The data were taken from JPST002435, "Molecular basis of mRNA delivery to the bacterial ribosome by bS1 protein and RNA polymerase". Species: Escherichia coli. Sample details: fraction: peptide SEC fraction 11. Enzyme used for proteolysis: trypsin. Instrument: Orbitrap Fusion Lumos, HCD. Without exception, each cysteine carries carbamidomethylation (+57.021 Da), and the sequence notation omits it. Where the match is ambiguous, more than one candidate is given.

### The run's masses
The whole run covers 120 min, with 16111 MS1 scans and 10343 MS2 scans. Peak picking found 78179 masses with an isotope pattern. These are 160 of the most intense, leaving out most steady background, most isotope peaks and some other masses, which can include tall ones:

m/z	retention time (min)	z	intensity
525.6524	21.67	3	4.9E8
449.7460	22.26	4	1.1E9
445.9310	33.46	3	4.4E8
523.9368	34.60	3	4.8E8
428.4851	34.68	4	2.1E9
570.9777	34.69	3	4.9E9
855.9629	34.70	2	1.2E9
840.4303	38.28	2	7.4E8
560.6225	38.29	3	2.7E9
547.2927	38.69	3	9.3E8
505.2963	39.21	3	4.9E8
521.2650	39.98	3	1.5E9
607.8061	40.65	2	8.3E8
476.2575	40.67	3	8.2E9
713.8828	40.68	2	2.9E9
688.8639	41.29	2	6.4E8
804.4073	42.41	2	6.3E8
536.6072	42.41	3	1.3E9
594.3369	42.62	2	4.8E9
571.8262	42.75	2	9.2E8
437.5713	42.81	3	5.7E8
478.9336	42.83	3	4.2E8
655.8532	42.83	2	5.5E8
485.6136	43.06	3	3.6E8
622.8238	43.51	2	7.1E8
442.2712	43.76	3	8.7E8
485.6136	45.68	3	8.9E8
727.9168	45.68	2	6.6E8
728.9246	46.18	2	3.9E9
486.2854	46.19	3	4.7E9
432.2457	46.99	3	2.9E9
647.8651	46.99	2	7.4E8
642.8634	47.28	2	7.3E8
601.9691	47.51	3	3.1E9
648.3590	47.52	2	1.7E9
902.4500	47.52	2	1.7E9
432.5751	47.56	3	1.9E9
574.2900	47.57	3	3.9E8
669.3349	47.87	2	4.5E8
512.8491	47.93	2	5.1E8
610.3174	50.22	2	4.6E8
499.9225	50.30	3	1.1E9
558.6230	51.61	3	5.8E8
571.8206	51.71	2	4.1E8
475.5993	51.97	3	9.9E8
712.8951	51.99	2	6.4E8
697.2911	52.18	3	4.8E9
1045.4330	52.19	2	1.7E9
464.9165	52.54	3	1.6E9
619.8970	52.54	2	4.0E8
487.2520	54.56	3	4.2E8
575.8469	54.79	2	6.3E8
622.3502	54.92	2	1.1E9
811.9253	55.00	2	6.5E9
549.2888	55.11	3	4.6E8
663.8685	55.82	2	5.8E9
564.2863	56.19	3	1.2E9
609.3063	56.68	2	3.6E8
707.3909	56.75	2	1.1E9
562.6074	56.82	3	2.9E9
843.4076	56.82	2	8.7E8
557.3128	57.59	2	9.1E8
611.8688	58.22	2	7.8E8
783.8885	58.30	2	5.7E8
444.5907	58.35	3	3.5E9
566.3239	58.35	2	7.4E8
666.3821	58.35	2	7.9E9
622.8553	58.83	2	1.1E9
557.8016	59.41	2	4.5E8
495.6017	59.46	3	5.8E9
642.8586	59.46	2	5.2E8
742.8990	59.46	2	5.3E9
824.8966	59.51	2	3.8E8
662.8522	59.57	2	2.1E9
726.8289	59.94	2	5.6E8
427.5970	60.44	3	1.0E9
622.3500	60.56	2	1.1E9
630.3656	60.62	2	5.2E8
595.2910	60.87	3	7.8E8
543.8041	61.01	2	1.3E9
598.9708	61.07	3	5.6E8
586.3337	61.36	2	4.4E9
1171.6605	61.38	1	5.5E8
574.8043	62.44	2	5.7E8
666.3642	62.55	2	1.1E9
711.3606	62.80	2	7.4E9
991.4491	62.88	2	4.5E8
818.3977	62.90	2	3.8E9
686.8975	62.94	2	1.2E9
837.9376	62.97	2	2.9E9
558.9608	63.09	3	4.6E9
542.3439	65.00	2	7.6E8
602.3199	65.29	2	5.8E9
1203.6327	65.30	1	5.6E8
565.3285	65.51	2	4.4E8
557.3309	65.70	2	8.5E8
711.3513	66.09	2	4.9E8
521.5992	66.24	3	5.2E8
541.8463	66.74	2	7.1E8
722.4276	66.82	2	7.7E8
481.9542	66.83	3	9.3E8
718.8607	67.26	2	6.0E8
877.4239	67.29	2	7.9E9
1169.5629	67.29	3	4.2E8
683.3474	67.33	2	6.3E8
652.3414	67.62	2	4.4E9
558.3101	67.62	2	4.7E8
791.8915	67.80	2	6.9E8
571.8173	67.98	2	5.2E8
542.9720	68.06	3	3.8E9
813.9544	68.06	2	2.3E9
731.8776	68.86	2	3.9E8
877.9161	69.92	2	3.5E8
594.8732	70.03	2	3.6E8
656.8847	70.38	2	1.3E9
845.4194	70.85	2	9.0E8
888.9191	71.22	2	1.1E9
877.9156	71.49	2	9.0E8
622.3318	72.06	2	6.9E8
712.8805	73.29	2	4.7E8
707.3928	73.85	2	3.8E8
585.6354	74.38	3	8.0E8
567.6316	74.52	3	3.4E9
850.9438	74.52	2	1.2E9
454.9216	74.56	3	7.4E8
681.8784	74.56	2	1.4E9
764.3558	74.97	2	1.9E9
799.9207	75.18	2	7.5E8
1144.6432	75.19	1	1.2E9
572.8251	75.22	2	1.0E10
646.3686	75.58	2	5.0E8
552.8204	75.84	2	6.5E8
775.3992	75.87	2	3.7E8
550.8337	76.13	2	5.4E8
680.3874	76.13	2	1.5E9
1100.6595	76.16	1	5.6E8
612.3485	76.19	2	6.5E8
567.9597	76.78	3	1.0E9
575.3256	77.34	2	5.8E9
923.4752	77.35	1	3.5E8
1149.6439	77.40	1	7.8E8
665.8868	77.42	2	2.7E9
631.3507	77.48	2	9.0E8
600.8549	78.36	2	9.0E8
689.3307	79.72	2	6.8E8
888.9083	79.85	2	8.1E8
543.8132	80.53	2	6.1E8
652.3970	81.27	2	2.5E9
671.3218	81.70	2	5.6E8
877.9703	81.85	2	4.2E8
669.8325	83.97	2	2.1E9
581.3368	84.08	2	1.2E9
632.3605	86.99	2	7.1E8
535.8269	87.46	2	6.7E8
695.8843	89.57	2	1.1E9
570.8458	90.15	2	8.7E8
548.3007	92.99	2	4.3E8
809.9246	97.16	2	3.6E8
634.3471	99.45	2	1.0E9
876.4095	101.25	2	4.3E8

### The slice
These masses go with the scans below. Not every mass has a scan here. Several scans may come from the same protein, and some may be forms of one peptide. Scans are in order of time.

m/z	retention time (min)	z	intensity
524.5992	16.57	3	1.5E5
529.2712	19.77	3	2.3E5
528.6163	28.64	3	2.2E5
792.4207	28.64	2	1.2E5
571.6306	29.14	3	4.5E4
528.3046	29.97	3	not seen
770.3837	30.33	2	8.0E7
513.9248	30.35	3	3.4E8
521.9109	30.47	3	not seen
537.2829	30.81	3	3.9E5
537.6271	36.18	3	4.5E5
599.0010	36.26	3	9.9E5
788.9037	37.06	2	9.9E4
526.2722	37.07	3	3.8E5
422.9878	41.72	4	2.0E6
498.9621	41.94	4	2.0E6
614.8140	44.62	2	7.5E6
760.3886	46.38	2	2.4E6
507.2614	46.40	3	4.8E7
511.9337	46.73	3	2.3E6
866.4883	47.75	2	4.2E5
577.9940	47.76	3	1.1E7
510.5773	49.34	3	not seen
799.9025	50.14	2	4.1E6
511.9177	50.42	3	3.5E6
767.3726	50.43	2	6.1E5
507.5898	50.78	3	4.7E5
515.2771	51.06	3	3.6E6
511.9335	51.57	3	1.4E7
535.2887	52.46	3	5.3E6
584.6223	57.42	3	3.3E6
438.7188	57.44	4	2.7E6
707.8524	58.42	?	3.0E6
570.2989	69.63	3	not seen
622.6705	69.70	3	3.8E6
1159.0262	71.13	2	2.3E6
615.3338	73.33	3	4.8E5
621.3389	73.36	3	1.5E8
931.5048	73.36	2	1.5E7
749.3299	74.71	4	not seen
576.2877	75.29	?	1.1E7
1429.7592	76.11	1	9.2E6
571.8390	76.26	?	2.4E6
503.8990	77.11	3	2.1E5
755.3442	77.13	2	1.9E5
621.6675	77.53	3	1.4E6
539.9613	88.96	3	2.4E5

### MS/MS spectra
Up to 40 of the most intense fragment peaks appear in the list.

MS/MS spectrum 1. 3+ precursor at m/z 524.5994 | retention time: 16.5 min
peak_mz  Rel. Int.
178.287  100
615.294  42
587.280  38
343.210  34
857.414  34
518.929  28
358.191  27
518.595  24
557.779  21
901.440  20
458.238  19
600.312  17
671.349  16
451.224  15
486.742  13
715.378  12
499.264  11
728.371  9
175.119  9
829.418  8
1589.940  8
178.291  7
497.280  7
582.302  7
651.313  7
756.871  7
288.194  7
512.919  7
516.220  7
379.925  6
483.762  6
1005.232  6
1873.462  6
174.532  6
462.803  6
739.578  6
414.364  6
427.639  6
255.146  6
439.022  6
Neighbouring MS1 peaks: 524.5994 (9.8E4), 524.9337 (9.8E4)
Proposed peptides:
1) REAAATAGEKEDAPR: confident, 99%
Protein: RNA chaperone ProQ (proQ, P45577)
Explained peaks: 175.119 y1, 255.146 y2-17, 343.210 y3, 358.191 y6(2+), 451.224 y8(2+), 458.238 y4, 486.742 y9(2+), 499.264 b5, 518.595 parent-18(3+), 518.929 parent-17(3+), 557.779 b11(2+), 582.302 b6-18, 587.280 y5, 600.312 b6, 615.294 b12(2+), 671.349 b7, 715.378 y6, 728.371 b8, 829.418 a9, 857.414 b9, 901.440 y8

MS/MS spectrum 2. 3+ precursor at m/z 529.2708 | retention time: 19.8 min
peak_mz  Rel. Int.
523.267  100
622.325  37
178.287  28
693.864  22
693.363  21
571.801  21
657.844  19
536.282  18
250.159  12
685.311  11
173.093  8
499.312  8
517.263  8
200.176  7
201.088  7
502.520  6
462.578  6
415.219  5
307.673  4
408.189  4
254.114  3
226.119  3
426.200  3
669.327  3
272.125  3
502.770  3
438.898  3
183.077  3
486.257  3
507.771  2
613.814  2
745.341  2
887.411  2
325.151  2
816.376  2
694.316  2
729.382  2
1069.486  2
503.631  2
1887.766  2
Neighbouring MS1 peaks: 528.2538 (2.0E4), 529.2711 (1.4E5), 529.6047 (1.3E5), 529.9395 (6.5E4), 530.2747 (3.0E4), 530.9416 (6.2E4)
Proposed peptides:
1) EAAATAGE[Methyl]KEDAPRR: tentative, 40%
2) EAAATAGEKE[Methyl]DAPRR: tentative, 40%
3) EAAATAGEK[Methyl]EDAPRR: doubtful, 10%
Protein: RNA chaperone ProQ (proQ, P45577)
Explained peaks under the best match: 173.093 a2, 183.077 b2-18, 201.088 b2, 250.159 y4(2+), 254.114 b3-18, 272.125 b3, 307.673 y5(2+), 325.151 b4-18, 426.200 b5-18, 438.898 y12(3+), 462.578 y13(3+), 486.257 y14(3+), 499.312 y4, 507.771 y8(2+), 523.267 parent-18(3+), 536.282 y9(2+), 571.801 y10(2+), 613.814 y11-17(2+), 622.325 y11(2+), 657.844 y12(2+), 693.363 y13(2+), 693.864 y13(2+)+i, 1069.486 b11-18

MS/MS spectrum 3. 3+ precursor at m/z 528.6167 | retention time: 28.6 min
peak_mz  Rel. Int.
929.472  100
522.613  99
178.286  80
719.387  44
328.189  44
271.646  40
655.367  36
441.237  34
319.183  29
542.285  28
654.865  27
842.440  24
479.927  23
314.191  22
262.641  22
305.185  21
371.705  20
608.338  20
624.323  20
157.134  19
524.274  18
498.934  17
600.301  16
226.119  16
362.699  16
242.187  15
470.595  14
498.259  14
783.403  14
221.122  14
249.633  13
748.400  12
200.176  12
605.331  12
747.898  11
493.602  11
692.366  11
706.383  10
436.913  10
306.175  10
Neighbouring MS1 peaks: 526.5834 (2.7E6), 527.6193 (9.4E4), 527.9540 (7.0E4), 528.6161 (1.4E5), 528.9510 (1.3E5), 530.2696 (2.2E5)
Proposed peptides:
1) RFHTLSGGKPQVEGA: confident, 99%
Protein: Macrodomain Ori protein (maoP, P0ADN4)
Explained peaks: 221.122 b3(2+), 226.119 PQ internal, 262.641 b4-18(2+), 271.646 b4(2+), 319.183 b5-18(2+), 328.189 b5(2+), 362.699 b6-18(2+), 371.705 b6(2+), 441.237 b3, 522.613 parent-18(3+), 524.274 b4-18, 542.285 b4, 600.301 y6, 605.331 b11(2+), 654.865 b12(2+), 655.367 b5, 719.387 b13(2+), 747.898 b14(2+), 748.400 b14(2+)+i, 842.440 y9, 929.472 y10

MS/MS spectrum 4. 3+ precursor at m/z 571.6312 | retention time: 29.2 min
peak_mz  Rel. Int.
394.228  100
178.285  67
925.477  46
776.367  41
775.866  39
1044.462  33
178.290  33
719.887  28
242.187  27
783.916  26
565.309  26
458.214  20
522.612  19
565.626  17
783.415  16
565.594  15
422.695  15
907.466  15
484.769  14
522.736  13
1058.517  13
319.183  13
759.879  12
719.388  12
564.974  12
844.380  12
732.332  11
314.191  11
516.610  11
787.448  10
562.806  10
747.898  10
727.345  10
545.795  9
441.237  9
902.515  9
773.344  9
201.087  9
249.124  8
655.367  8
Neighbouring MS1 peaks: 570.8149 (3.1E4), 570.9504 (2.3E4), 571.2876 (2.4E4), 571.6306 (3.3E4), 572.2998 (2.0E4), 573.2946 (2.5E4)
Against scan 3, this peptide measures about 129.04 Da heavier. Shared peaks include that scan's b3, b5, b13(2+) and b14(2+). Shifted by that mass: scan 3's y10 to 1058.517 (y11 here).
Proposed peptides:
1) RFHTLSGGKPQVEGAE: fairly confident, 85%
Protein: Macrodomain Ori protein (maoP, P0ADN4)
Explained peaks: 201.087 y2-18, 319.183 b5-18(2+), 441.237 b3, 565.626 parent-18(3+), 655.367 b5, 719.388 b13(2+), 747.898 b14(2+), 783.415 b15(2+), 783.916 b15(2+)+i, 1058.517 y11

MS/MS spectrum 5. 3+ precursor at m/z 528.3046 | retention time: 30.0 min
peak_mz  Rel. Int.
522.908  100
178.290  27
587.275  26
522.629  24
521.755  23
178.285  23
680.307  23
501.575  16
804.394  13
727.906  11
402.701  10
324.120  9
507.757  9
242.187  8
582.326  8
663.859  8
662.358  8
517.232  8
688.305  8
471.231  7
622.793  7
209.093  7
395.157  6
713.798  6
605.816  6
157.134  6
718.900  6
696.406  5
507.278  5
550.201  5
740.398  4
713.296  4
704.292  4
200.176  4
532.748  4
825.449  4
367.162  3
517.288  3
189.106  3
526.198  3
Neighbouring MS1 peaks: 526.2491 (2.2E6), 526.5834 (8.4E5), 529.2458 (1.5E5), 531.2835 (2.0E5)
Proposed peptides:
1) KKYPQLEHDAIIK: confident, 99%
Protein: Type I restriction enzyme EcoKI endonuclease subunit (hsdR, P08956)
Explained peaks: 242.187 y2-18, 522.629 parent-17(3+), 582.326 y10(2+), 605.816 b10(2+), 662.358 b11(2+), 663.859 y11(2+), 696.406 y6, 718.900 b12(2+), 727.906 y12(2+), 825.449 y7

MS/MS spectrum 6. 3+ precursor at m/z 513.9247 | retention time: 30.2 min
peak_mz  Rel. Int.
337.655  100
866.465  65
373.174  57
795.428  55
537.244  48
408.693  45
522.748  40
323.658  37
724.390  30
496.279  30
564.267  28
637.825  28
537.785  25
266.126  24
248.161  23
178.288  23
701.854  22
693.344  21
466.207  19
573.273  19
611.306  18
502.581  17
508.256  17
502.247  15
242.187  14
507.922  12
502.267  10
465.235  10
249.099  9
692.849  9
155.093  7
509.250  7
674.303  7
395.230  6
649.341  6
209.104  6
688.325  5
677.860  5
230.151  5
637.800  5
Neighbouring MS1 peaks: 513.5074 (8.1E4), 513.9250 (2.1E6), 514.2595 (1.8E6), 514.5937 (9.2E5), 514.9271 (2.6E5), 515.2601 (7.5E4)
Proposed peptides:
1) HQAEAHAAIDTFTK: confident, 99%
Protein: Transcription termination/antitermination protein NusA (nusA, P0AFF8)
Explained peaks: 209.104 AH internal, 230.151 y2-18, 248.161 y2, 249.099 b2-17, 266.126 b2, 337.655 b6(2+), 373.174 b7(2+), 395.230 y3, 408.693 b8(2+), 465.235 b9(2+), 466.207 b4, 496.279 y4, 502.267 y9(2+), 507.922 parent-18(3+), 508.256 parent-18(3+)+i, 509.250 a5, 522.748 b10(2+), 537.244 b5, 537.785 y10(2+), 564.267 b11-18(2+), 573.273 b11(2+), 611.306 y5, 637.800 b12-18(2+), 637.825 y12(2+), 674.303 b6, 688.325 b13-18(2+), 692.849 y13-18(2+), 693.344 y13-17(2+), 701.854 y13(2+), 724.390 y6, 795.428 y7, 866.465 y8

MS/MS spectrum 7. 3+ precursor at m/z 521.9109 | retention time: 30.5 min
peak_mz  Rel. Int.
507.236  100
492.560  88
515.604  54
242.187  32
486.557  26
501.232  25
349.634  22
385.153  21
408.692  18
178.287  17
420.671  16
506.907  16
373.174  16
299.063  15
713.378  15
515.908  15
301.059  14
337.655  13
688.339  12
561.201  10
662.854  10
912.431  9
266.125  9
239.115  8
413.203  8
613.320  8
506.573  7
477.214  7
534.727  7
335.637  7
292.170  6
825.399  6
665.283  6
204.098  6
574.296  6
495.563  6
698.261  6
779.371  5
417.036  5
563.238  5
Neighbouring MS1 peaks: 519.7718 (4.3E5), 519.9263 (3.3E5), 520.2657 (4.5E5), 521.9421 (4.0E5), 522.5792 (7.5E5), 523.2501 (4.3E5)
Relative to scan 6, this peptide measures about 23.96 Da heavier. Shared peaks include scan 6's b2. Moved by the same mass, divided by the ion's charge: that scan's b5 to 561.201, b6 to 698.261, b6(2+) to 349.634, b7(2+) to 385.153, b8(2+) to 420.671.
Proposed peptides:
1) HQAEAHAAIDTFTK + an aluminium ion in place of three protons (+23.958 Da) (site open): fairly confident, 90%
Protein: Transcription termination/antitermination protein NusA (nusA, P0AFF8)
Explained peaks: 266.125 b2, 349.634 b6(2+), 385.153 b7(2+), 420.671 b8(2+), 477.214 b9(2+), 515.908 parent-18(3+), 534.727 b10(2+), 561.201 b5, 698.261 b6

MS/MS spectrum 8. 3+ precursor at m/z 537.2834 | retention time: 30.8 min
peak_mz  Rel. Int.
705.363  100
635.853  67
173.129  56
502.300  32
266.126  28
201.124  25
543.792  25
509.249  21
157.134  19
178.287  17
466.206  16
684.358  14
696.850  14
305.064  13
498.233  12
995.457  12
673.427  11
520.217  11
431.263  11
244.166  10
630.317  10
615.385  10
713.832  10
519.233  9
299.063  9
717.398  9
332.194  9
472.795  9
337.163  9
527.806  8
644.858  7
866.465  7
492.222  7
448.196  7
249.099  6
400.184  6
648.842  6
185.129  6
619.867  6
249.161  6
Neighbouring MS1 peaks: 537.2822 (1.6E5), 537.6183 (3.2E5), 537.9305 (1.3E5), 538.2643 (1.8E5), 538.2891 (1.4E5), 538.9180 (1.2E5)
Proposed peptides:
1) TVNAGHETNALAVANK: fairly confident, 90%
Protein: Phosphonates-binding periplasmic protein (phnD, P16682)
Explained peaks: 157.134 AL-28 internal, 173.129 a2, 185.129 AL internal, 201.124 b2, 266.126 AGH internal, 332.194 y3, 431.263 y4, 498.233 b10(2+), 502.300 y5, 615.385 y6, 696.850 y14-17(2+), 705.363 y14(2+), 995.457 b10

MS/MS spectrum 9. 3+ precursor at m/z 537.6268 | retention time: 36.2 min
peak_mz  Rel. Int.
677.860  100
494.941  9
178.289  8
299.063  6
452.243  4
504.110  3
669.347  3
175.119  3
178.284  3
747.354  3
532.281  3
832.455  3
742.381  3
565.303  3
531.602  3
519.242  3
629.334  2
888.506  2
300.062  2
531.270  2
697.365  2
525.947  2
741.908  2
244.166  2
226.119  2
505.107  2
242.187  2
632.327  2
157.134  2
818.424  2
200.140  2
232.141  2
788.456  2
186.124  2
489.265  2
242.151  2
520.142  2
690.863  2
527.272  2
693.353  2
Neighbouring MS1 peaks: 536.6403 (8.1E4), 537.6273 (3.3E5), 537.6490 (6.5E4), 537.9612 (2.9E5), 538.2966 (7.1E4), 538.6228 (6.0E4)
Proposed peptides:
1) GAKPQINAEEEIRR: fairly confident, 90%
Protein: NH(3)-dependent NAD(+) synthetase (nadE, P18843)
Explained peaks: 175.119 y1, 200.140 AK internal, 226.119 PQ internal, 242.151 QI internal, 452.243 y11(3+), 494.941 y12(3+), 565.303 y9(2+), 629.334 y10(2+), 669.347 y11-17(2+), 677.860 y11(2+), 741.908 y12(2+)

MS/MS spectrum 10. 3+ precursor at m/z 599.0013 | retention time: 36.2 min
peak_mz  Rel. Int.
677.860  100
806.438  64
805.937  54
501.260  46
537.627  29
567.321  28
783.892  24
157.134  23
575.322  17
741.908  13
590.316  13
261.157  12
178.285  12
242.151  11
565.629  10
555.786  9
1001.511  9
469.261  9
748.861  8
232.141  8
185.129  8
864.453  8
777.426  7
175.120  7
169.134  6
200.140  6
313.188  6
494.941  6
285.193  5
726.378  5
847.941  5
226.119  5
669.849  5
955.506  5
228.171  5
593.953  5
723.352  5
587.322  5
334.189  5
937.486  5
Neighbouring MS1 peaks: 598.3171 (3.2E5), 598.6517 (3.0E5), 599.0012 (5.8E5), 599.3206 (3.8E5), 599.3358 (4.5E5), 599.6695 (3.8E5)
Relative to scan 9, the neutral mass is about 184.12 Da heavier. Recurring here: that scan's y1, y11(2+) and y12(2+).
Proposed peptides:
1) ALGAKPQINAEEEIRR: fairly confident, 90%
Protein: NH(3)-dependent NAD(+) synthetase (nadE, P18843)
Explained peaks: 157.134 a2, 175.120 y1, 185.129 b2, 242.151 b3, 261.157 b6-17(2+), 285.193 a4, 313.188 b4, 537.627 y14(3+), 575.322 y15(3+), 677.860 y11(2+), 741.908 y12(2+), 777.426 y13(2+), 805.937 y14(2+), 806.438 y14(2+)+i

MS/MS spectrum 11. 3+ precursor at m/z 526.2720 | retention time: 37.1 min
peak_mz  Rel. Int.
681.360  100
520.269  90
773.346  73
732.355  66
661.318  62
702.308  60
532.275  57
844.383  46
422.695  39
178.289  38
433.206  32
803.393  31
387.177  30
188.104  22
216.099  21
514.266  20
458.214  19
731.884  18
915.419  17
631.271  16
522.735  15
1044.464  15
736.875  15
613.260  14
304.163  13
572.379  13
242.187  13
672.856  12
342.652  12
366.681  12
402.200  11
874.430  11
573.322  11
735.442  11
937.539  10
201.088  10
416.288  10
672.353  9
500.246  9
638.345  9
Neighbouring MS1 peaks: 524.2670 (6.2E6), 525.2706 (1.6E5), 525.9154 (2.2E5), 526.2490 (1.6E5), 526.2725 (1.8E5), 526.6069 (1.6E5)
Proposed peptides:
1) NTSEAHTTYGVIGVK: confident, 99%
Protein: Small ribosomal subunit protein uS3 (rpsC, P0A7V5)
Explained peaks: 188.104 a2, 216.099 b2, 416.288 y4, 520.269 parent-18(3+), 572.379 y6, 573.322 y11(2+), 672.353 y13-18(2+), 672.856 y13-18(2+)+i, 681.360 y13(2+), 731.884 y14(2+), 735.442 y7, 937.539 y9

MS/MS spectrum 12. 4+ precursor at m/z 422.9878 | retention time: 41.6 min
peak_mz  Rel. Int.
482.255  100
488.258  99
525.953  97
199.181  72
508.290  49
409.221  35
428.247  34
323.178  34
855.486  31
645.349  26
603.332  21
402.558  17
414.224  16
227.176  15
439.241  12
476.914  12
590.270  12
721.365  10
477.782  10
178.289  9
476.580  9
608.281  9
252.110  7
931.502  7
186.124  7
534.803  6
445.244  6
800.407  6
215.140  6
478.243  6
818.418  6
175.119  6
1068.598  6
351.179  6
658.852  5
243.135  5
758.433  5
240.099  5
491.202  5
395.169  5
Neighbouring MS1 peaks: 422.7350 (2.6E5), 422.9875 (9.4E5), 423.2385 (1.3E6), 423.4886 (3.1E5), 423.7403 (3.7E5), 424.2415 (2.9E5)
Proposed peptides:
1) LIEQHNVPLHVAYR: confident, 99%
Protein: Adenine deaminase (ade, P31441)
Explained peaks: 175.119 y1, 199.181 a2, 215.140 IE-28 internal, 227.176 b2, 243.135 IE internal, 252.110 HN internal, 323.178 y5(2+), 351.179 HNV internal, 395.169 EQH internal, 402.558 y10(3+), 409.221 y3, 428.247 y7(2+), 445.244 y11(3+), 477.782 y8(2+), 488.258 y12(3+), 508.290 y4, 525.953 y13(3+), 534.803 y9(2+), 603.332 y10(2+), 645.349 y5, 658.852 y11-17(2+), 758.433 y6, 855.486 y7, 931.502 b8, 1068.598 y9

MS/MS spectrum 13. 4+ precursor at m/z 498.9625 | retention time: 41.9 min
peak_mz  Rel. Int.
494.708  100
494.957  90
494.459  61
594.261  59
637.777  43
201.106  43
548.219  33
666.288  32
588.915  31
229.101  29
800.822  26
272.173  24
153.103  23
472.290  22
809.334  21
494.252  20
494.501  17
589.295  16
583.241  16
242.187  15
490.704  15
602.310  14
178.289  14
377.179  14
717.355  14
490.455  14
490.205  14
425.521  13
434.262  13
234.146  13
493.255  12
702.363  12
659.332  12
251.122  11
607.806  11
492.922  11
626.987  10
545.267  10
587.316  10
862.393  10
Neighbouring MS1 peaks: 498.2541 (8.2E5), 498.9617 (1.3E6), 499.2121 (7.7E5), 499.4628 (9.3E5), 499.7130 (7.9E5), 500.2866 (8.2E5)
Proposed peptides:
1) PMFGDNGSGMHCHMSLSK: confident, 99%
Protein: Glutamine synthetase (glnA, P0A9C7)
Explained peaks: 201.106 a2, 229.101 b2, 234.146 y2, 425.521 y11(3+), 434.262 y4, 494.459 parent-18(4+), 494.708 parent-17(4+), 494.957 parent-17(4+)+i, 548.219 b5, 588.915 y16(3+), 594.261 y10(2+), 637.777 y11(2+), 666.288 y12(2+), 702.363 y6, 800.822 y15-17(2+), 809.334 y15(2+), 862.393 y7

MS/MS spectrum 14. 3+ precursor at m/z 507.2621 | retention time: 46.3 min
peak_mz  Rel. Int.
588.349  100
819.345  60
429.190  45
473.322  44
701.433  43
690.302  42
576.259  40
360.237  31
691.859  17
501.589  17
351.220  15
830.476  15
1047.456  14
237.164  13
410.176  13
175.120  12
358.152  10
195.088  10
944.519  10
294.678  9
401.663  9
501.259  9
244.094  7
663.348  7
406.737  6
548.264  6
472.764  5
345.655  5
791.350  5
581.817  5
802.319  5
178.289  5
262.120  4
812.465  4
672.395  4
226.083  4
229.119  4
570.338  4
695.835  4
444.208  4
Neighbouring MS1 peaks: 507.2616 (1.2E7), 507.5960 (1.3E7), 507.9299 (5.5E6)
Proposed peptides:
1) HGYAFNELDLGKR: confident, 99%
Protein: Macrodomain Ori protein (maoP, P0ADN4)
Explained peaks: 175.120 y1, 195.088 b2, 226.083 NE-18 internal, 229.119 LD internal, 237.164 y4(2+), 244.094 NE internal, 262.120 FN internal, 294.678 y5(2+), 345.655 b6(2+), 351.220 y6(2+), 358.152 b3, 360.237 y3, 401.663 b7-17(2+), 406.737 y7-18(2+), 410.176 b7(2+), 429.190 b4, 472.764 y8(2+), 473.322 y4, 501.259 parent-18(3+), 501.589 parent-17(3+), 548.264 a5, 570.338 y5-18, 576.259 b5, 581.817 y10(2+), 588.349 y5, 663.348 y11(2+), 690.302 b6, 691.859 y12(2+), 701.433 y6, 791.350 a7, 802.319 b7-17, 812.465 y7-18, 819.345 b7, 830.476 y7, 944.519 y8, 1047.456 b9

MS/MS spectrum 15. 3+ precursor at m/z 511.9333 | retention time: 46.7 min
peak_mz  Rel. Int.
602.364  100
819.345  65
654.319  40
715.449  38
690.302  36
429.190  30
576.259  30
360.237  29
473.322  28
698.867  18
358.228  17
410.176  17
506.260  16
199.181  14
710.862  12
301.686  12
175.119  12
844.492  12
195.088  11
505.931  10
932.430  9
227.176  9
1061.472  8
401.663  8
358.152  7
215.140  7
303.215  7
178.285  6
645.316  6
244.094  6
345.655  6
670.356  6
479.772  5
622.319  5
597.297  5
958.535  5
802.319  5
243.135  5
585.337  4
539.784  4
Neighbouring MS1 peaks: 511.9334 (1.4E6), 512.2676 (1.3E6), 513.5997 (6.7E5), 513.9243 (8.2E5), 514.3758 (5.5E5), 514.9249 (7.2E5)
Proposed peptides: unknown

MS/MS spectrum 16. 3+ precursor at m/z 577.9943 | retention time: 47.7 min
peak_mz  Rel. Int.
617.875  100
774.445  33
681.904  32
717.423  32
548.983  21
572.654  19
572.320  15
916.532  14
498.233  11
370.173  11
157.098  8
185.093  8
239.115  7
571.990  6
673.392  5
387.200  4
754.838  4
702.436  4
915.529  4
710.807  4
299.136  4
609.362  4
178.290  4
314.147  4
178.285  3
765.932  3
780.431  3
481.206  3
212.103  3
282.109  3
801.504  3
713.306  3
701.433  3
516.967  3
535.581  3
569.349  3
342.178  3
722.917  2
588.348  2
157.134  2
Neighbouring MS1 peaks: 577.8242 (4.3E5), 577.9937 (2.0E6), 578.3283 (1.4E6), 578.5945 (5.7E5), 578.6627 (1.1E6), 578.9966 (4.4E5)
Proposed peptides:
1) SPNAQPALQAVINRPR: fairly confident, 90%
Protein: Type I restriction enzyme EcoKI endonuclease subunit (hsdR, P08956)
Explained peaks: 157.098 a2, 185.093 b2, 212.103 PN internal, 282.109 b3-17, 299.136 b3, 314.147 NAQ internal, 342.178 a4, 370.173 b4, 481.206 b5-17, 498.233 b5, 548.983 y15(3+), 569.349 y10(2+), 571.990 parent-18(3+), 572.320 parent-17(3+), 572.654 parent-17(3+)+i, 609.362 y11-17(2+), 617.875 y11(2+), 673.392 y12-17(2+), 681.904 y12(2+), 717.423 y13(2+), 765.932 y14-17(2+), 774.445 y14(2+)

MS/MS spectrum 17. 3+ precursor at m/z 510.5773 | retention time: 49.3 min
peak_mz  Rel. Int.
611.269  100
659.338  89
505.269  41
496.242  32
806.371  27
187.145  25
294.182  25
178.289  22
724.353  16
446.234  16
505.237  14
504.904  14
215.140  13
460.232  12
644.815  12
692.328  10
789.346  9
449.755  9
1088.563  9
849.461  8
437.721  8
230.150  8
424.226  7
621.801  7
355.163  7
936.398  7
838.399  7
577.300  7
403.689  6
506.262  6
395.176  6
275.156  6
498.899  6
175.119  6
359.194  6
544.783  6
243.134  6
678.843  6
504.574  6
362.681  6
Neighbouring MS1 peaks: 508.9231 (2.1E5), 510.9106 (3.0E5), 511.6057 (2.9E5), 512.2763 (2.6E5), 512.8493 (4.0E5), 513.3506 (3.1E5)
Proposed peptides:
1) TKEFADNLDSDFK: confident, 99%
Protein: Small ribosomal subunit protein uS3 (rpsC, P0A7V5)
Explained peaks: 230.150 b2, 294.182 y2, 359.194 b3, 362.681 y6(2+), 395.176 b7-17(2+), 403.689 b7(2+), 460.232 b8(2+), 496.242 y4, 504.574 parent-18(3+), 504.904 parent-17(3+), 505.237 parent-17(3+)+i, 506.262 b4, 577.300 b5, 611.269 y5, 692.328 b6, 724.353 y6, 789.346 b7-17, 806.371 b7, 838.399 y7, 936.398 y8-17

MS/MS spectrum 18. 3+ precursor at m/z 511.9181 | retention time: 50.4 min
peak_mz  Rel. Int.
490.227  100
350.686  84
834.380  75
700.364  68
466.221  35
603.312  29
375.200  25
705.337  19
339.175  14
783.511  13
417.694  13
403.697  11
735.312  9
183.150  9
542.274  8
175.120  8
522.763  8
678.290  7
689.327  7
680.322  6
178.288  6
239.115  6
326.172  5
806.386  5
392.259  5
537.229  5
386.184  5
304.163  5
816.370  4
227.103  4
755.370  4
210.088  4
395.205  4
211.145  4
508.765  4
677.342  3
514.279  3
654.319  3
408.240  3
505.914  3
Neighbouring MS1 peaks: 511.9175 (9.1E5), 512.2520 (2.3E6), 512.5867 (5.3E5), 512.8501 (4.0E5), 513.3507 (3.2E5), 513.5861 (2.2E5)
Proposed peptides:
1) GVTHFYEPLDAER: confident, 99%
Protein: tRNA pseudouridine synthase A (truA, P65845)
Explained peaks: 175.120 y1, 183.150 PL-28 internal, 211.145 PL internal, 227.103 EP internal, 239.115 TH internal, 304.163 y2, 326.172 PLD internal, 350.686 y6(2+), 375.200 y3, 386.184 THF internal, 395.205 b4, 417.694 b7(2+), 466.221 b8(2+), 490.227 y4, 505.914 parent-18(3+), 514.279 a5, 522.763 b9(2+), 542.274 b5, 603.312 y5, 677.342 a6, 680.322 b12(2+), 689.327 y11(2+), 700.364 y6, 705.337 b6, 806.386 a7, 816.370 b7-18, 834.380 b7

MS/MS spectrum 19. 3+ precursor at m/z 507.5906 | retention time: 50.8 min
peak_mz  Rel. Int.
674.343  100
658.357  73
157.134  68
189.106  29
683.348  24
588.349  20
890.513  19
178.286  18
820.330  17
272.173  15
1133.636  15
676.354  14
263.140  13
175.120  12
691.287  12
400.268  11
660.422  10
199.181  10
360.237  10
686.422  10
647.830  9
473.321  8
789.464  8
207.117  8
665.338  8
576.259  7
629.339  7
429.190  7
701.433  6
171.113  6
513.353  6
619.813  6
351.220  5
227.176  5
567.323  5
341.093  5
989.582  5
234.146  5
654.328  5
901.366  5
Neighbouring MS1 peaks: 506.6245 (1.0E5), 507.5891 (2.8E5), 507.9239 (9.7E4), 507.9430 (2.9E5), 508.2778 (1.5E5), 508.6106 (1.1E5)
Compared with scan 14, this peptide measures about 0.99 Da heavier. Recurring here: that scan's b4, b5, y1, y3, y4, y5, y6 and y6(2+). Moved by the same mass: scan 14's b6 to 691.287, b7 to 820.330.
Proposed peptides:
1) HGYAFN[Deamidated]ELDLGKR: confident, 99%
Protein: Macrodomain Ori protein (maoP, P0ADN4)
Explained peaks: 175.120 y1, 351.220 y6(2+), 360.237 y3, 429.190 b4, 473.321 y4, 576.259 b5, 588.349 y5, 683.348 y12-18(2+), 691.287 b6, 701.433 y6, 820.330 b7

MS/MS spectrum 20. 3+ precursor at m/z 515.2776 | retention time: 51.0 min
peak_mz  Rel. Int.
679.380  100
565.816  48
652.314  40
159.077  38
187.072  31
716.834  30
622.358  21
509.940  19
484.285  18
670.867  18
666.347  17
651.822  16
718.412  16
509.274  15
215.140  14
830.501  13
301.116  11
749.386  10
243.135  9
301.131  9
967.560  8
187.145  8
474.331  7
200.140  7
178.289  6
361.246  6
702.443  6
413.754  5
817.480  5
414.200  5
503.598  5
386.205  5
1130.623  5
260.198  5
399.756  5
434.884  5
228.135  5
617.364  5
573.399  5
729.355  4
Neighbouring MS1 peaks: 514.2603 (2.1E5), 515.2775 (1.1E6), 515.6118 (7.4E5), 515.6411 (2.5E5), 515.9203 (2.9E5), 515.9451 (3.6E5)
Proposed peptides:
1) GENLYHQEVLTLK: confident, 99%
Protein: Type I restriction enzyme EcoKI endonuclease subunit (hsdR, P08956)
Explained peaks: 159.077 a2, 187.072 b2, 187.145 LT-28 internal, 200.140 NL-28 internal, 215.140 LT internal, 228.135 NL internal, 260.198 y2, 301.116 b3, 301.131 YH internal, 361.246 y3, 386.205 a4, 414.200 b4, 474.331 y4, 484.285 y8(2+), 509.274 parent-18(3+), 565.816 y9(2+), 573.399 y5, 622.358 y10(2+), 670.867 y11-17(2+), 679.380 y11(2+), 702.443 y6, 830.501 y7, 967.560 y8, 1130.623 y9

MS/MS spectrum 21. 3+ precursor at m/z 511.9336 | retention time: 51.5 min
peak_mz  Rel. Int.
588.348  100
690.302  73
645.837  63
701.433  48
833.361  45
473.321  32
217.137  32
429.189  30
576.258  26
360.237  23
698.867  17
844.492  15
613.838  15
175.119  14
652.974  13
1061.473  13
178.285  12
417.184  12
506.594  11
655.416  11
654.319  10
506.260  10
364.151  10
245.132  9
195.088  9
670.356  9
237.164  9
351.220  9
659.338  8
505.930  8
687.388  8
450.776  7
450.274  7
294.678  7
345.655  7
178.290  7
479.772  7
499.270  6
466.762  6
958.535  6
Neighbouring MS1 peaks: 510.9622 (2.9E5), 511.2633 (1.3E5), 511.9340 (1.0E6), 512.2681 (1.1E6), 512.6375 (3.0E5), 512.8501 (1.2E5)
Relative to scan 14, this peptide measures about 14.01 Da heavier. The peaks in common include scan 14's y1, y3, y4, y4(2+), y5, y5(2+), y6 and y6(2+). Moved by the same mass, divided by the ion's charge: that scan's b7 to 833.361, b7(2+) to 417.184, b9 to 1061.473, y7 to 844.492, y8 to 958.535.
Proposed peptides:
1) HGYAFNE[Methyl]LDLGKR: fairly confident, 90%
Protein: Macrodomain Ori protein (maoP, P0ADN4)
Explained peaks: 175.119 y1, 195.088 b2, 237.164 y4(2+), 294.678 y5(2+), 345.655 b6(2+), 351.220 y6(2+), 360.237 y3, 417.184 b7(2+), 429.189 b4, 473.321 y4, 479.772 y8(2+), 505.930 parent-18(3+), 506.260 parent-17(3+), 506.594 parent-17(3+)+i, 576.258 b5, 588.348 y5, 670.356 y11(2+), 690.302 b6, 698.867 y12(2+), 701.433 y6, 833.361 b7, 844.492 y7, 958.535 y8, 1061.473 b9

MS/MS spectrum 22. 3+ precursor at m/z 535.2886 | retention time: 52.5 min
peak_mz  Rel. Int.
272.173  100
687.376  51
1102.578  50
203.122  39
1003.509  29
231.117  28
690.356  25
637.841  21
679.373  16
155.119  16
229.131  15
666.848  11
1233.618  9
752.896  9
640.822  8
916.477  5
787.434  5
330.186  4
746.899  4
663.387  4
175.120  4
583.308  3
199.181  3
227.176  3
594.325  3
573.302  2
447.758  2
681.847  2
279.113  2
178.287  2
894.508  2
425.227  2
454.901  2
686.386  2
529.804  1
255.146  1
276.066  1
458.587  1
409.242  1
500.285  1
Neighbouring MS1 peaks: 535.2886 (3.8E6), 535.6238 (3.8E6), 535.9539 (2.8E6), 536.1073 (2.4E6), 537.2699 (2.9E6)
Proposed peptides:
1) VMVSETLSTIRDPR: confident, 98%
Protein: Ferric citrate uptake sigma factor FecI (fecI, P23484)
Explained peaks: 175.120 y1, 203.122 a2, 231.117 b2, 255.146 y2-17, 272.173 y2, 330.186 b3, 458.587 y12(3+), 529.804 y9(2+), 594.325 y10(2+), 637.841 y11(2+), 666.848 b12(2+), 687.376 y12(2+), 752.896 y13(2+)

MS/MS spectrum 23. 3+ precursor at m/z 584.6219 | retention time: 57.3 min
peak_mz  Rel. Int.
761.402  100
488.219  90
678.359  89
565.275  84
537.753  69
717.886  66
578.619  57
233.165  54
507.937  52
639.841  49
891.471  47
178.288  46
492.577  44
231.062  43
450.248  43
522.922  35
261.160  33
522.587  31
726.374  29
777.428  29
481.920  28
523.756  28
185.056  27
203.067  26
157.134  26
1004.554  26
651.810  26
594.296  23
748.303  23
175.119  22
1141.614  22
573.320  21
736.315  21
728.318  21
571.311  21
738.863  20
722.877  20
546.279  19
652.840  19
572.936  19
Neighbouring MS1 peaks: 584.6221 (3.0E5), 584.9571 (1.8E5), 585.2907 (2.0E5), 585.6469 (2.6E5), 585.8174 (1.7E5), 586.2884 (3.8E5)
Proposed peptides:
1) DDSGVHHLNVLDFQR: confident, 99%
Protein: 1,4-dihydroxy-2-naphthoyl-CoA synthase (menB, P0ABU0)
Explained peaks: 175.119 y1, 203.067 a2, 231.062 b2, 450.248 y3, 488.219 b9(2+), 507.937 y13(3+), 537.753 b10(2+), 546.279 y14(3+), 565.275 y4, 571.311 y9(2+), 578.619 parent-18(3+), 594.296 b11(2+), 639.841 y10(2+), 651.810 b12(2+), 678.359 y5, 717.886 y12(2+), 748.303 b7, 761.402 y13(2+), 777.428 y6, 891.471 y7, 1004.554 y8, 1141.614 y9

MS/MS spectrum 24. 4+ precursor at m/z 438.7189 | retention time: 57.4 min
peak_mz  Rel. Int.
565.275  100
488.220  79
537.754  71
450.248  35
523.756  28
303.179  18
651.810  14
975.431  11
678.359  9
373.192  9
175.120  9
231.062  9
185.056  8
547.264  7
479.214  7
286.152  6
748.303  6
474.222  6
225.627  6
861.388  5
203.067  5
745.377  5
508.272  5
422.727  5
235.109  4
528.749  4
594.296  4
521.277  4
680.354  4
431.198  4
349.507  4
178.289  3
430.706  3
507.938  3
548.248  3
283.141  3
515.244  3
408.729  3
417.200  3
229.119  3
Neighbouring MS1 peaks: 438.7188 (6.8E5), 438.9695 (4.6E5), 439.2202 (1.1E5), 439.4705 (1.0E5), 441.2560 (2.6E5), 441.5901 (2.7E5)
The same neutral mass as scan 23, in a different charge state and at about the same time. Recurring here: that scan's b10(2+), b11(2+), b12(2+), y1, y3, y4, y5 and y13(3+).
Proposed peptides:
1) DDSGVHHLNVLDFQR: confident, 99%
Protein: 1,4-dihydroxy-2-naphthoyl-CoA synthase (menB, P0ABU0)
Explained peaks: 175.120 y1, 203.067 a2, 225.627 y3(2+), 229.119 LD internal, 231.062 b2, 283.141 y4(2+), 286.152 y2-17, 303.179 y2, 431.198 b8(2+), 450.248 y3, 479.214 b9-18(2+), 488.220 b9(2+), 507.938 y13(3+), 508.272 y13(3+)+i, 528.749 b10-18(2+), 537.754 b10(2+), 547.264 y4-18, 548.248 y4-17, 565.275 y4, 594.296 b11(2+), 651.810 b12(2+), 678.359 y5, 748.303 b7, 861.388 b8, 975.431 b9

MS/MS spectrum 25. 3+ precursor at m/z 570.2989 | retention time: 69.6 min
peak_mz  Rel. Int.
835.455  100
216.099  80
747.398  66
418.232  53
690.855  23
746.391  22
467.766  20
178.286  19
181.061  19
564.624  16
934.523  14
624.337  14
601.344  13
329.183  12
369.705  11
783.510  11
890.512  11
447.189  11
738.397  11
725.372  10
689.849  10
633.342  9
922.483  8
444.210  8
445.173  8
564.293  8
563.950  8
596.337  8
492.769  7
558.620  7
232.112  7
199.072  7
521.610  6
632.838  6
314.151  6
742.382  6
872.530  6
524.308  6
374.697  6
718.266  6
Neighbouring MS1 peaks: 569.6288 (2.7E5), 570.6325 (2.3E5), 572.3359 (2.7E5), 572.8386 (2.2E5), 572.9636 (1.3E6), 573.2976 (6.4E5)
Proposed peptides:
1) SQLDW[Dioxidation]LVPHQANLR: fairly confident, 90%
Protein: Beta-ketoacyl-[acyl-carrier-protein] synthase III (fabH, P0A6R2)
Explained peaks: 199.072 b2-17, 216.099 b2, 329.183 b3, 369.705 y6(2+), 418.232 y7(2+), 444.210 b4, 447.189 LDW[Dioxidation] internal, 467.766 y8(2+), 524.308 y9(2+), 564.293 parent-18(3+), 564.624 parent-17(3+), 601.344 y5, 633.342 y10(2+), 690.855 y11(2+), 738.397 y6, 747.398 y12(2+), 835.455 y7, 934.523 y8

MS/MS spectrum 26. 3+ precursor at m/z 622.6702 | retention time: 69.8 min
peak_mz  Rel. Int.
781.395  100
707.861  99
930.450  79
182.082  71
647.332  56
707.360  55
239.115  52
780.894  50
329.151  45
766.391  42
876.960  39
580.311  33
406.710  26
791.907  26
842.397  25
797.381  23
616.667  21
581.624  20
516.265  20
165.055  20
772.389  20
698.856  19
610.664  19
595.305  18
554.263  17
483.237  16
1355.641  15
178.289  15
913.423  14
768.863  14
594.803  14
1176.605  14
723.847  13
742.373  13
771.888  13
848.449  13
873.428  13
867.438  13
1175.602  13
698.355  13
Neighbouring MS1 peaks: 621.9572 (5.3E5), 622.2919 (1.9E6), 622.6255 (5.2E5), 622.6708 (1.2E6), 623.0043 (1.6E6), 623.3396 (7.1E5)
Proposed peptides:
1) LGIVKPW[Trp->Kynurenin]NSTWFANTK: fairly confident, 85%
Protein: Small ribosomal subunit protein uS3 (rpsC, P0A7V5)
Explained peaks: 580.311 y5, 616.667 parent-18(3+), 742.373 y12(2+), 766.391 y6, 791.907 y13(2+), 848.449 y14(2+), 867.438 y7, 876.960 y15(2+), 1355.641 y11

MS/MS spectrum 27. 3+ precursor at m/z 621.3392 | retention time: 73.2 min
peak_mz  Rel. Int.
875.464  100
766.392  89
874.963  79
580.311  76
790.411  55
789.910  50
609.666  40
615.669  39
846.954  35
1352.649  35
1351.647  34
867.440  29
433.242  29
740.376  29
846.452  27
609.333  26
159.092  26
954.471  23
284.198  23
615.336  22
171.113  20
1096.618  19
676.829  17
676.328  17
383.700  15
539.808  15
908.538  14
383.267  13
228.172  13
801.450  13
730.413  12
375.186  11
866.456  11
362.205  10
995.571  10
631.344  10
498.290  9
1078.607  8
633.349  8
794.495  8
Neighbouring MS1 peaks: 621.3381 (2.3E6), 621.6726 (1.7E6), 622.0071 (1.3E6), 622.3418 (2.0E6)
Compared with scan 26, the neutral mass is about 3.99 Da lighter. Shared peaks include that scan's y5, y6 and y7. Shifted by that mass, divided by the ion's charge: that scan's y11 to 1351.647, y12(2+) to 740.376, y13(2+) to 789.910, y14(2+) to 846.452, y15(2+) to 874.963.
Proposed peptides:
1) LGIVKPWNSTWFANTK: confident, 99%
Protein: Small ribosomal subunit protein uS3 (rpsC, P0A7V5)
Explained peaks: 159.092 imm(W), 171.113 b2, 228.172 VK internal, 284.198 b3, 362.205 y3, 375.186 y6-17(2+), 383.267 b4, 383.700 y6(2+), 433.242 y4, 498.290 b9(2+), 539.808 b10-18(2+), 580.311 y5, 615.336 parent-18(3+), 615.669 parent-17(3+), 676.328 y11(2+), 676.829 y11(2+)+i, 740.376 y12(2+), 766.392 y6, 789.910 y13(2+), 790.411 y13(2+)+i, 794.495 b7, 846.452 y14(2+), 846.954 y14(2+)+i, 866.456 y15-17(2+), 867.440 y7, 874.963 y15(2+), 875.464 y15(2+)+i, 908.538 b8, 954.471 y8, 995.571 b9, 1078.607 b10-18, 1096.618 b10, 1351.647 y11, 1352.649 y11+i

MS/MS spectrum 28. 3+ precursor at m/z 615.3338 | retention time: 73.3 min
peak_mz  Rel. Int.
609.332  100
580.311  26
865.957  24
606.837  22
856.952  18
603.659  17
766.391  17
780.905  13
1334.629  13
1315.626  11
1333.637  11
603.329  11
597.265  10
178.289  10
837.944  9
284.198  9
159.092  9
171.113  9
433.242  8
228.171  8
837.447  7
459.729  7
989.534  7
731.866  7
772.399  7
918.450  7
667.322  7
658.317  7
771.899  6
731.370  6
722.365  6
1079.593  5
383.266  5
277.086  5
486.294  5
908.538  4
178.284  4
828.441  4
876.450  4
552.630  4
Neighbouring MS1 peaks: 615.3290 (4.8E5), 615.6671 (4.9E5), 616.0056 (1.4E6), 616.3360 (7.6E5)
Proposed peptides:
1) LGIVKPWNST[Dehydrated]WFANTK: tentative, 45%
2) LGIVKPWNS[Dehydrated]TWFANTK: tentative, 45%
Protein: Small ribosomal subunit protein uS3 (rpsC, P0A7V5)
Explained peaks under the best match: 159.092 imm(W), 171.113 b2, 228.171 VK internal, 284.198 b3, 383.266 b4, 433.242 y4, 459.729 y8-18(2+), 580.311 y5, 609.332 parent-18(3+), 658.317 y11-18(2+), 667.322 y11(2+), 722.365 y12-18(2+), 731.370 y12(2+), 731.866 y12(2+)+i, 766.391 y6, 771.899 y13-18(2+), 772.399 y13-18(2+)+i, 780.905 y13(2+), 828.441 y14-18(2+), 837.447 y14(2+), 837.944 y14(2+)+i, 856.952 y15-18(2+), 865.957 y15(2+), 908.538 b8, 918.450 y8-18, 1315.626 y11-18, 1333.637 y11, 1334.629 y11+i

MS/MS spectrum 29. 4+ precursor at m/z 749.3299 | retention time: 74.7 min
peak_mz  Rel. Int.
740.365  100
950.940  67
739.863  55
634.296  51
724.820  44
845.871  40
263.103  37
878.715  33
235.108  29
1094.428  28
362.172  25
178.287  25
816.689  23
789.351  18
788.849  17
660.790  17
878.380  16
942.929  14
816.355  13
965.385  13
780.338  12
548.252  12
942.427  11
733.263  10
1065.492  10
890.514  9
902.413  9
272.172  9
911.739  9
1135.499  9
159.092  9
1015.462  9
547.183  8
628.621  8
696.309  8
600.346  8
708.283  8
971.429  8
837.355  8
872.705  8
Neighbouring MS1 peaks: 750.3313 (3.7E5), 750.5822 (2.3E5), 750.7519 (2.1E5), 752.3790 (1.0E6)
Proposed peptides:
1) DFVWCQEEPLNQGAWYCSQHHFR: confident, 99%
Protein: 2-oxoglutarate dehydrogenase E1 component (sucA, P0AFG5)
Explained peaks: 159.092 imm(W), 235.108 a2, 263.103 b2, 362.172 b3, 547.183 CQEE internal, 548.252 b4, 634.296 y15(3+), 660.790 y9(2+), 696.309 y10(2+), 708.283 b5, 724.820 y11(2+), 780.338 y12-17(2+), 788.849 y12(2+), 789.351 y12(2+)+i, 816.355 y19(3+), 816.689 y19(3+)+i, 837.355 y13-17(2+), 845.871 y13(2+), 878.380 y20(3+), 878.715 y20(3+)+i, 902.413 y14(2+), 942.427 y15-17(2+), 942.929 y15-17(2+)+i, 950.940 y15(2+), 965.385 b7, 971.429 y7, 1015.462 y16(2+), 1094.428 b8, 1135.499 y18-17(2+)

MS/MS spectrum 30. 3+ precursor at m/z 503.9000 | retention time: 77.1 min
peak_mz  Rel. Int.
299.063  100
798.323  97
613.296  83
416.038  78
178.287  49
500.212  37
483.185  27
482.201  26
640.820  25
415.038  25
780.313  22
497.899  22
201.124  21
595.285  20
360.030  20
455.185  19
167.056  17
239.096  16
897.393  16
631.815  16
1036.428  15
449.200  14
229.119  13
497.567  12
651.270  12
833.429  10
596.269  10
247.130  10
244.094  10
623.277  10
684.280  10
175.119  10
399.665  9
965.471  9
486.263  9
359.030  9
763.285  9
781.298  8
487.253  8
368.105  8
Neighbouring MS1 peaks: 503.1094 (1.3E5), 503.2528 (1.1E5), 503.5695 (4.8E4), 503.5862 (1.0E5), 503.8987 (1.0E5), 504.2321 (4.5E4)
Proposed peptides:
1) QQQDLVNDALNVE plus an aluminium ion in place of three protons (+23.958 Da), site not determined: fairly confident, 90%
Protein: 2-oxoglutarate dehydrogenase E1 component (sucA, P0AFG5)
Explained peaks: 229.119 y2-18, 244.094 QD internal, 247.130 y2, 482.201 b4-18, 483.185 b4-17, 497.899 parent-18(3+), 500.212 b4, 595.285 b5-18, 596.269 b5-17, 613.296 b5, 684.280 y6, 780.313 y7-18, 781.298 y7-17, 798.323 y7, 897.393 y8, 1036.428 b9

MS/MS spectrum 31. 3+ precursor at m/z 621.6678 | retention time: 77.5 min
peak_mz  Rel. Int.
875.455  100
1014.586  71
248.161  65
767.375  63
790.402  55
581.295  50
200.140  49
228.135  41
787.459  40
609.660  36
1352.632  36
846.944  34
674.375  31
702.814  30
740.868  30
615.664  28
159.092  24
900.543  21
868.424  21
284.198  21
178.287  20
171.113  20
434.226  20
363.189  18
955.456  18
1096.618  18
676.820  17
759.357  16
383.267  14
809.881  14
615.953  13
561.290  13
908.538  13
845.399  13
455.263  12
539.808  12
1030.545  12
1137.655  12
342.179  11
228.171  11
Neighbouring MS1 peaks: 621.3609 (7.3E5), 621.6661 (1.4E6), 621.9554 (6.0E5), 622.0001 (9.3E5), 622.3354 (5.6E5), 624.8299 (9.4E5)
Relative to scan 27, the neutral mass is about 0.99 Da heavier. The peaks in common include that scan's b2, b3, b4, b8 and b10. Shifted by that mass: that scan's y3 to 363.189, y4 to 434.226, y5 to 581.295, y6 to 767.375, y7 to 868.424.
Proposed peptides:
1) LGIVKPWNSTWFAN[Deamidated]TK: confident, 99%
Protein: Small ribosomal subunit protein uS3 (rpsC, P0A7V5)
Explained peaks: 159.092 imm(W), 171.113 b2, 228.171 VK internal, 248.161 y2, 284.198 b3, 363.189 y3, 383.267 b4, 434.226 y4, 539.808 b10-18(2+), 581.295 y5, 615.664 parent-18(3+), 676.820 y11(2+), 740.868 y12(2+), 767.375 y6, 790.402 y13(2+), 846.944 y14(2+), 868.424 y7, 875.455 y15(2+), 908.538 b8, 955.456 y8, 1096.618 b10, 1352.632 y11

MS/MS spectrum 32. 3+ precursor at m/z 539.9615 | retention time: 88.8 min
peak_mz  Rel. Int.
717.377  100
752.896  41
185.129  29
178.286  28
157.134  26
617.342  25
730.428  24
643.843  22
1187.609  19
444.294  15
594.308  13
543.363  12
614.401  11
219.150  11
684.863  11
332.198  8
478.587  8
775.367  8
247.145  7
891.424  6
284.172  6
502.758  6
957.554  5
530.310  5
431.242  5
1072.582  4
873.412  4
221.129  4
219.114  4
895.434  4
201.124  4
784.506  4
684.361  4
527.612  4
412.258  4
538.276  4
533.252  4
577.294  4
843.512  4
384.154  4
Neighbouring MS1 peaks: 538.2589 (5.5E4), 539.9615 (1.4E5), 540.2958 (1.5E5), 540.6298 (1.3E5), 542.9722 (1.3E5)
Proposed peptides:
1) IAFVDDNILSVFHK: confident, 99%
Protein: Type I restriction enzyme EcoKI endonuclease subunit (hsdR, P08956)
Explained peaks: 157.134 a2, 185.129 b2, 201.124 LS internal, 219.114 AF internal, 219.150 FV-28 internal, 247.145 FV internal, 284.172 y2, 332.198 b3, 431.242 y3, 478.587 y12(3+), 530.310 y4, 594.308 y10(2+), 617.342 y5, 643.843 y11(2+), 717.377 y12(2+), 730.428 y6, 752.896 y13(2+), 775.367 b7, 843.512 y7, 957.554 y8, 1072.582 y9
Further peaks fit a co-eluting peptide: QQSFTIEGLAVGVIR (3+, m/z 539.97): 444.294 y4, 543.363 y5, 614.401 y6, 784.506 y8, 891.424 b8

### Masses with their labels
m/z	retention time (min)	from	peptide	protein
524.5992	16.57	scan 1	REAAATAGEKEDAPR	proQ
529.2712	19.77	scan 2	EAAATAGE[Methyl]KEDAPRR (site uncertain)	proQ
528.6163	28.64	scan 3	RFHTLSGGKPQVEGA	maoP
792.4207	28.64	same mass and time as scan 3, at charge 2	RFHTLSGGKPQVEGA	maoP
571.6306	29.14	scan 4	RFHTLSGGKPQVEGAE	maoP
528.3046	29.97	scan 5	KKYPQLEHDAIIK	hsdR
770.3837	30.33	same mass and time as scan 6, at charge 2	HQAEAHAAIDTFTK	nusA
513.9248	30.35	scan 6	HQAEAHAAIDTFTK	nusA
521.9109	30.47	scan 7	HQAEAHAAIDTFTK + an aluminium ion in place of three protons (+23.958 Da) (site open)	nusA
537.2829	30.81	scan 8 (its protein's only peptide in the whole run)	TVNAGHETNALAVANK	phnD (rests on one peptide)
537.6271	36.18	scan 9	GAKPQINAEEEIRR	nadE
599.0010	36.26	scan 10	ALGAKPQINAEEEIRR	nadE
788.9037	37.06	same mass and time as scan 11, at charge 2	NTSEAHTTYGVIGVK	rpsC
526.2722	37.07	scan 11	NTSEAHTTYGVIGVK	rpsC
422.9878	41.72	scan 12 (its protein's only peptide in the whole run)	LIEQHNVPLHVAYR	ade (rests on one peptide)
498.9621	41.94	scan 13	PMFGDNGSGMHCHMSLSK	glnA
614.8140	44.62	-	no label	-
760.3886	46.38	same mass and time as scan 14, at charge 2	HGYAFNELDLGKR	maoP
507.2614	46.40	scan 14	HGYAFNELDLGKR	maoP
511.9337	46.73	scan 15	no label	-
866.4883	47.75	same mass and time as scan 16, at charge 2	SPNAQPALQAVINRPR	hsdR
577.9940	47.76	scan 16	SPNAQPALQAVINRPR	hsdR
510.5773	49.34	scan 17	TKEFADNLDSDFK	rpsC
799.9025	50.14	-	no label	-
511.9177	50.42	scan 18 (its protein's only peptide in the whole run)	GVTHFYEPLDAER	truA (rests on one peptide)
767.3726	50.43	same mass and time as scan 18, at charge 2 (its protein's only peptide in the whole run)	GVTHFYEPLDAER	truA (rests on one peptide)
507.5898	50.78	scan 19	HGYAFN[Deamidated]ELDLGKR	maoP
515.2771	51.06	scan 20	GENLYHQEVLTLK	hsdR
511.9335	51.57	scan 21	HGYAFNE[Methyl]LDLGKR	maoP
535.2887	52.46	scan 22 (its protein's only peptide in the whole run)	VMVSETLSTIRDPR	fecI (rests on one peptide)
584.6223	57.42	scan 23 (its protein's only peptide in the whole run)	DDSGVHHLNVLDFQR	menB (rests on one peptide)
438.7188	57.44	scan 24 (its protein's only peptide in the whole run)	DDSGVHHLNVLDFQR	menB (rests on one peptide)
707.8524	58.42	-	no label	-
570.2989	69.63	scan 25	SQLDW[Dioxidation]LVPHQANLR	fabH
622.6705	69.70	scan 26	LGIVKPW[Trp->Kynurenin]NSTWFANTK	rpsC
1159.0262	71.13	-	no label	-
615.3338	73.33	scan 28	LGIVKPWNST[Dehydrated]WFANTK (site uncertain)	rpsC
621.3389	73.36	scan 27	LGIVKPWNSTWFANTK	rpsC
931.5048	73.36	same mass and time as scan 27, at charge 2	LGIVKPWNSTWFANTK	rpsC
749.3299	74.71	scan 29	DFVWCQEEPLNQGAWYCSQHHFR	sucA
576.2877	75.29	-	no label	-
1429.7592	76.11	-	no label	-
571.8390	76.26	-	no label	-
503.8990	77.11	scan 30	QQQDLVNDALNVE with an aluminium ion in place of three protons (+23.958 Da); the site is not settled	sucA
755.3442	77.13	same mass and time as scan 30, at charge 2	QQQDLVNDALNVE + an aluminium ion in place of three protons (+23.958 Da) (site open)	sucA
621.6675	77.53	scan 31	LGIVKPWNSTWFAN[Deamidated]TK	rpsC
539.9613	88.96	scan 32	IAFVDDNILSVFHK	hsdR

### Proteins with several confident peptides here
- Scans 1 and 2: 2 peptides of RNA chaperone ProQ (proQ, P45577). These scans cover residues 122-137 of its 232 residues.
- Scans 3, 4, 14, 19 and 21: 3 peptides of Macrodomain Ori protein (maoP, P0ADN4). These scans cover residues 38-50 and 90-105 of its 112 residues.
- Scans 5, 16, 20 and 32: 4 peptides of Type I restriction enzyme EcoKI endonuclease subunit (hsdR, P08956). These scans cover residues 72-85, 139-151, 750-762 and 1018-1033 of its 1170 residues.
- Scans 9 and 10: 2 peptides of NH(3)-dependent NAD(+) synthetase (nadE, P18843). These scans cover residues 10-25 of its 275 residues.
- Scans 11, 17, 26, 27, 28 and 31: 3 peptides of Small ribosomal subunit protein uS3 (rpsC, P0A7V5). These scans cover residues 12-38 and 185-199 of its 233 residues.
- Scans 29 and 30: 2 peptides of 2-oxoglutarate dehydrogenase E1 component (sucA, P0AFG5). These scans cover residues 868-890 and 921-933 of its 933 residues.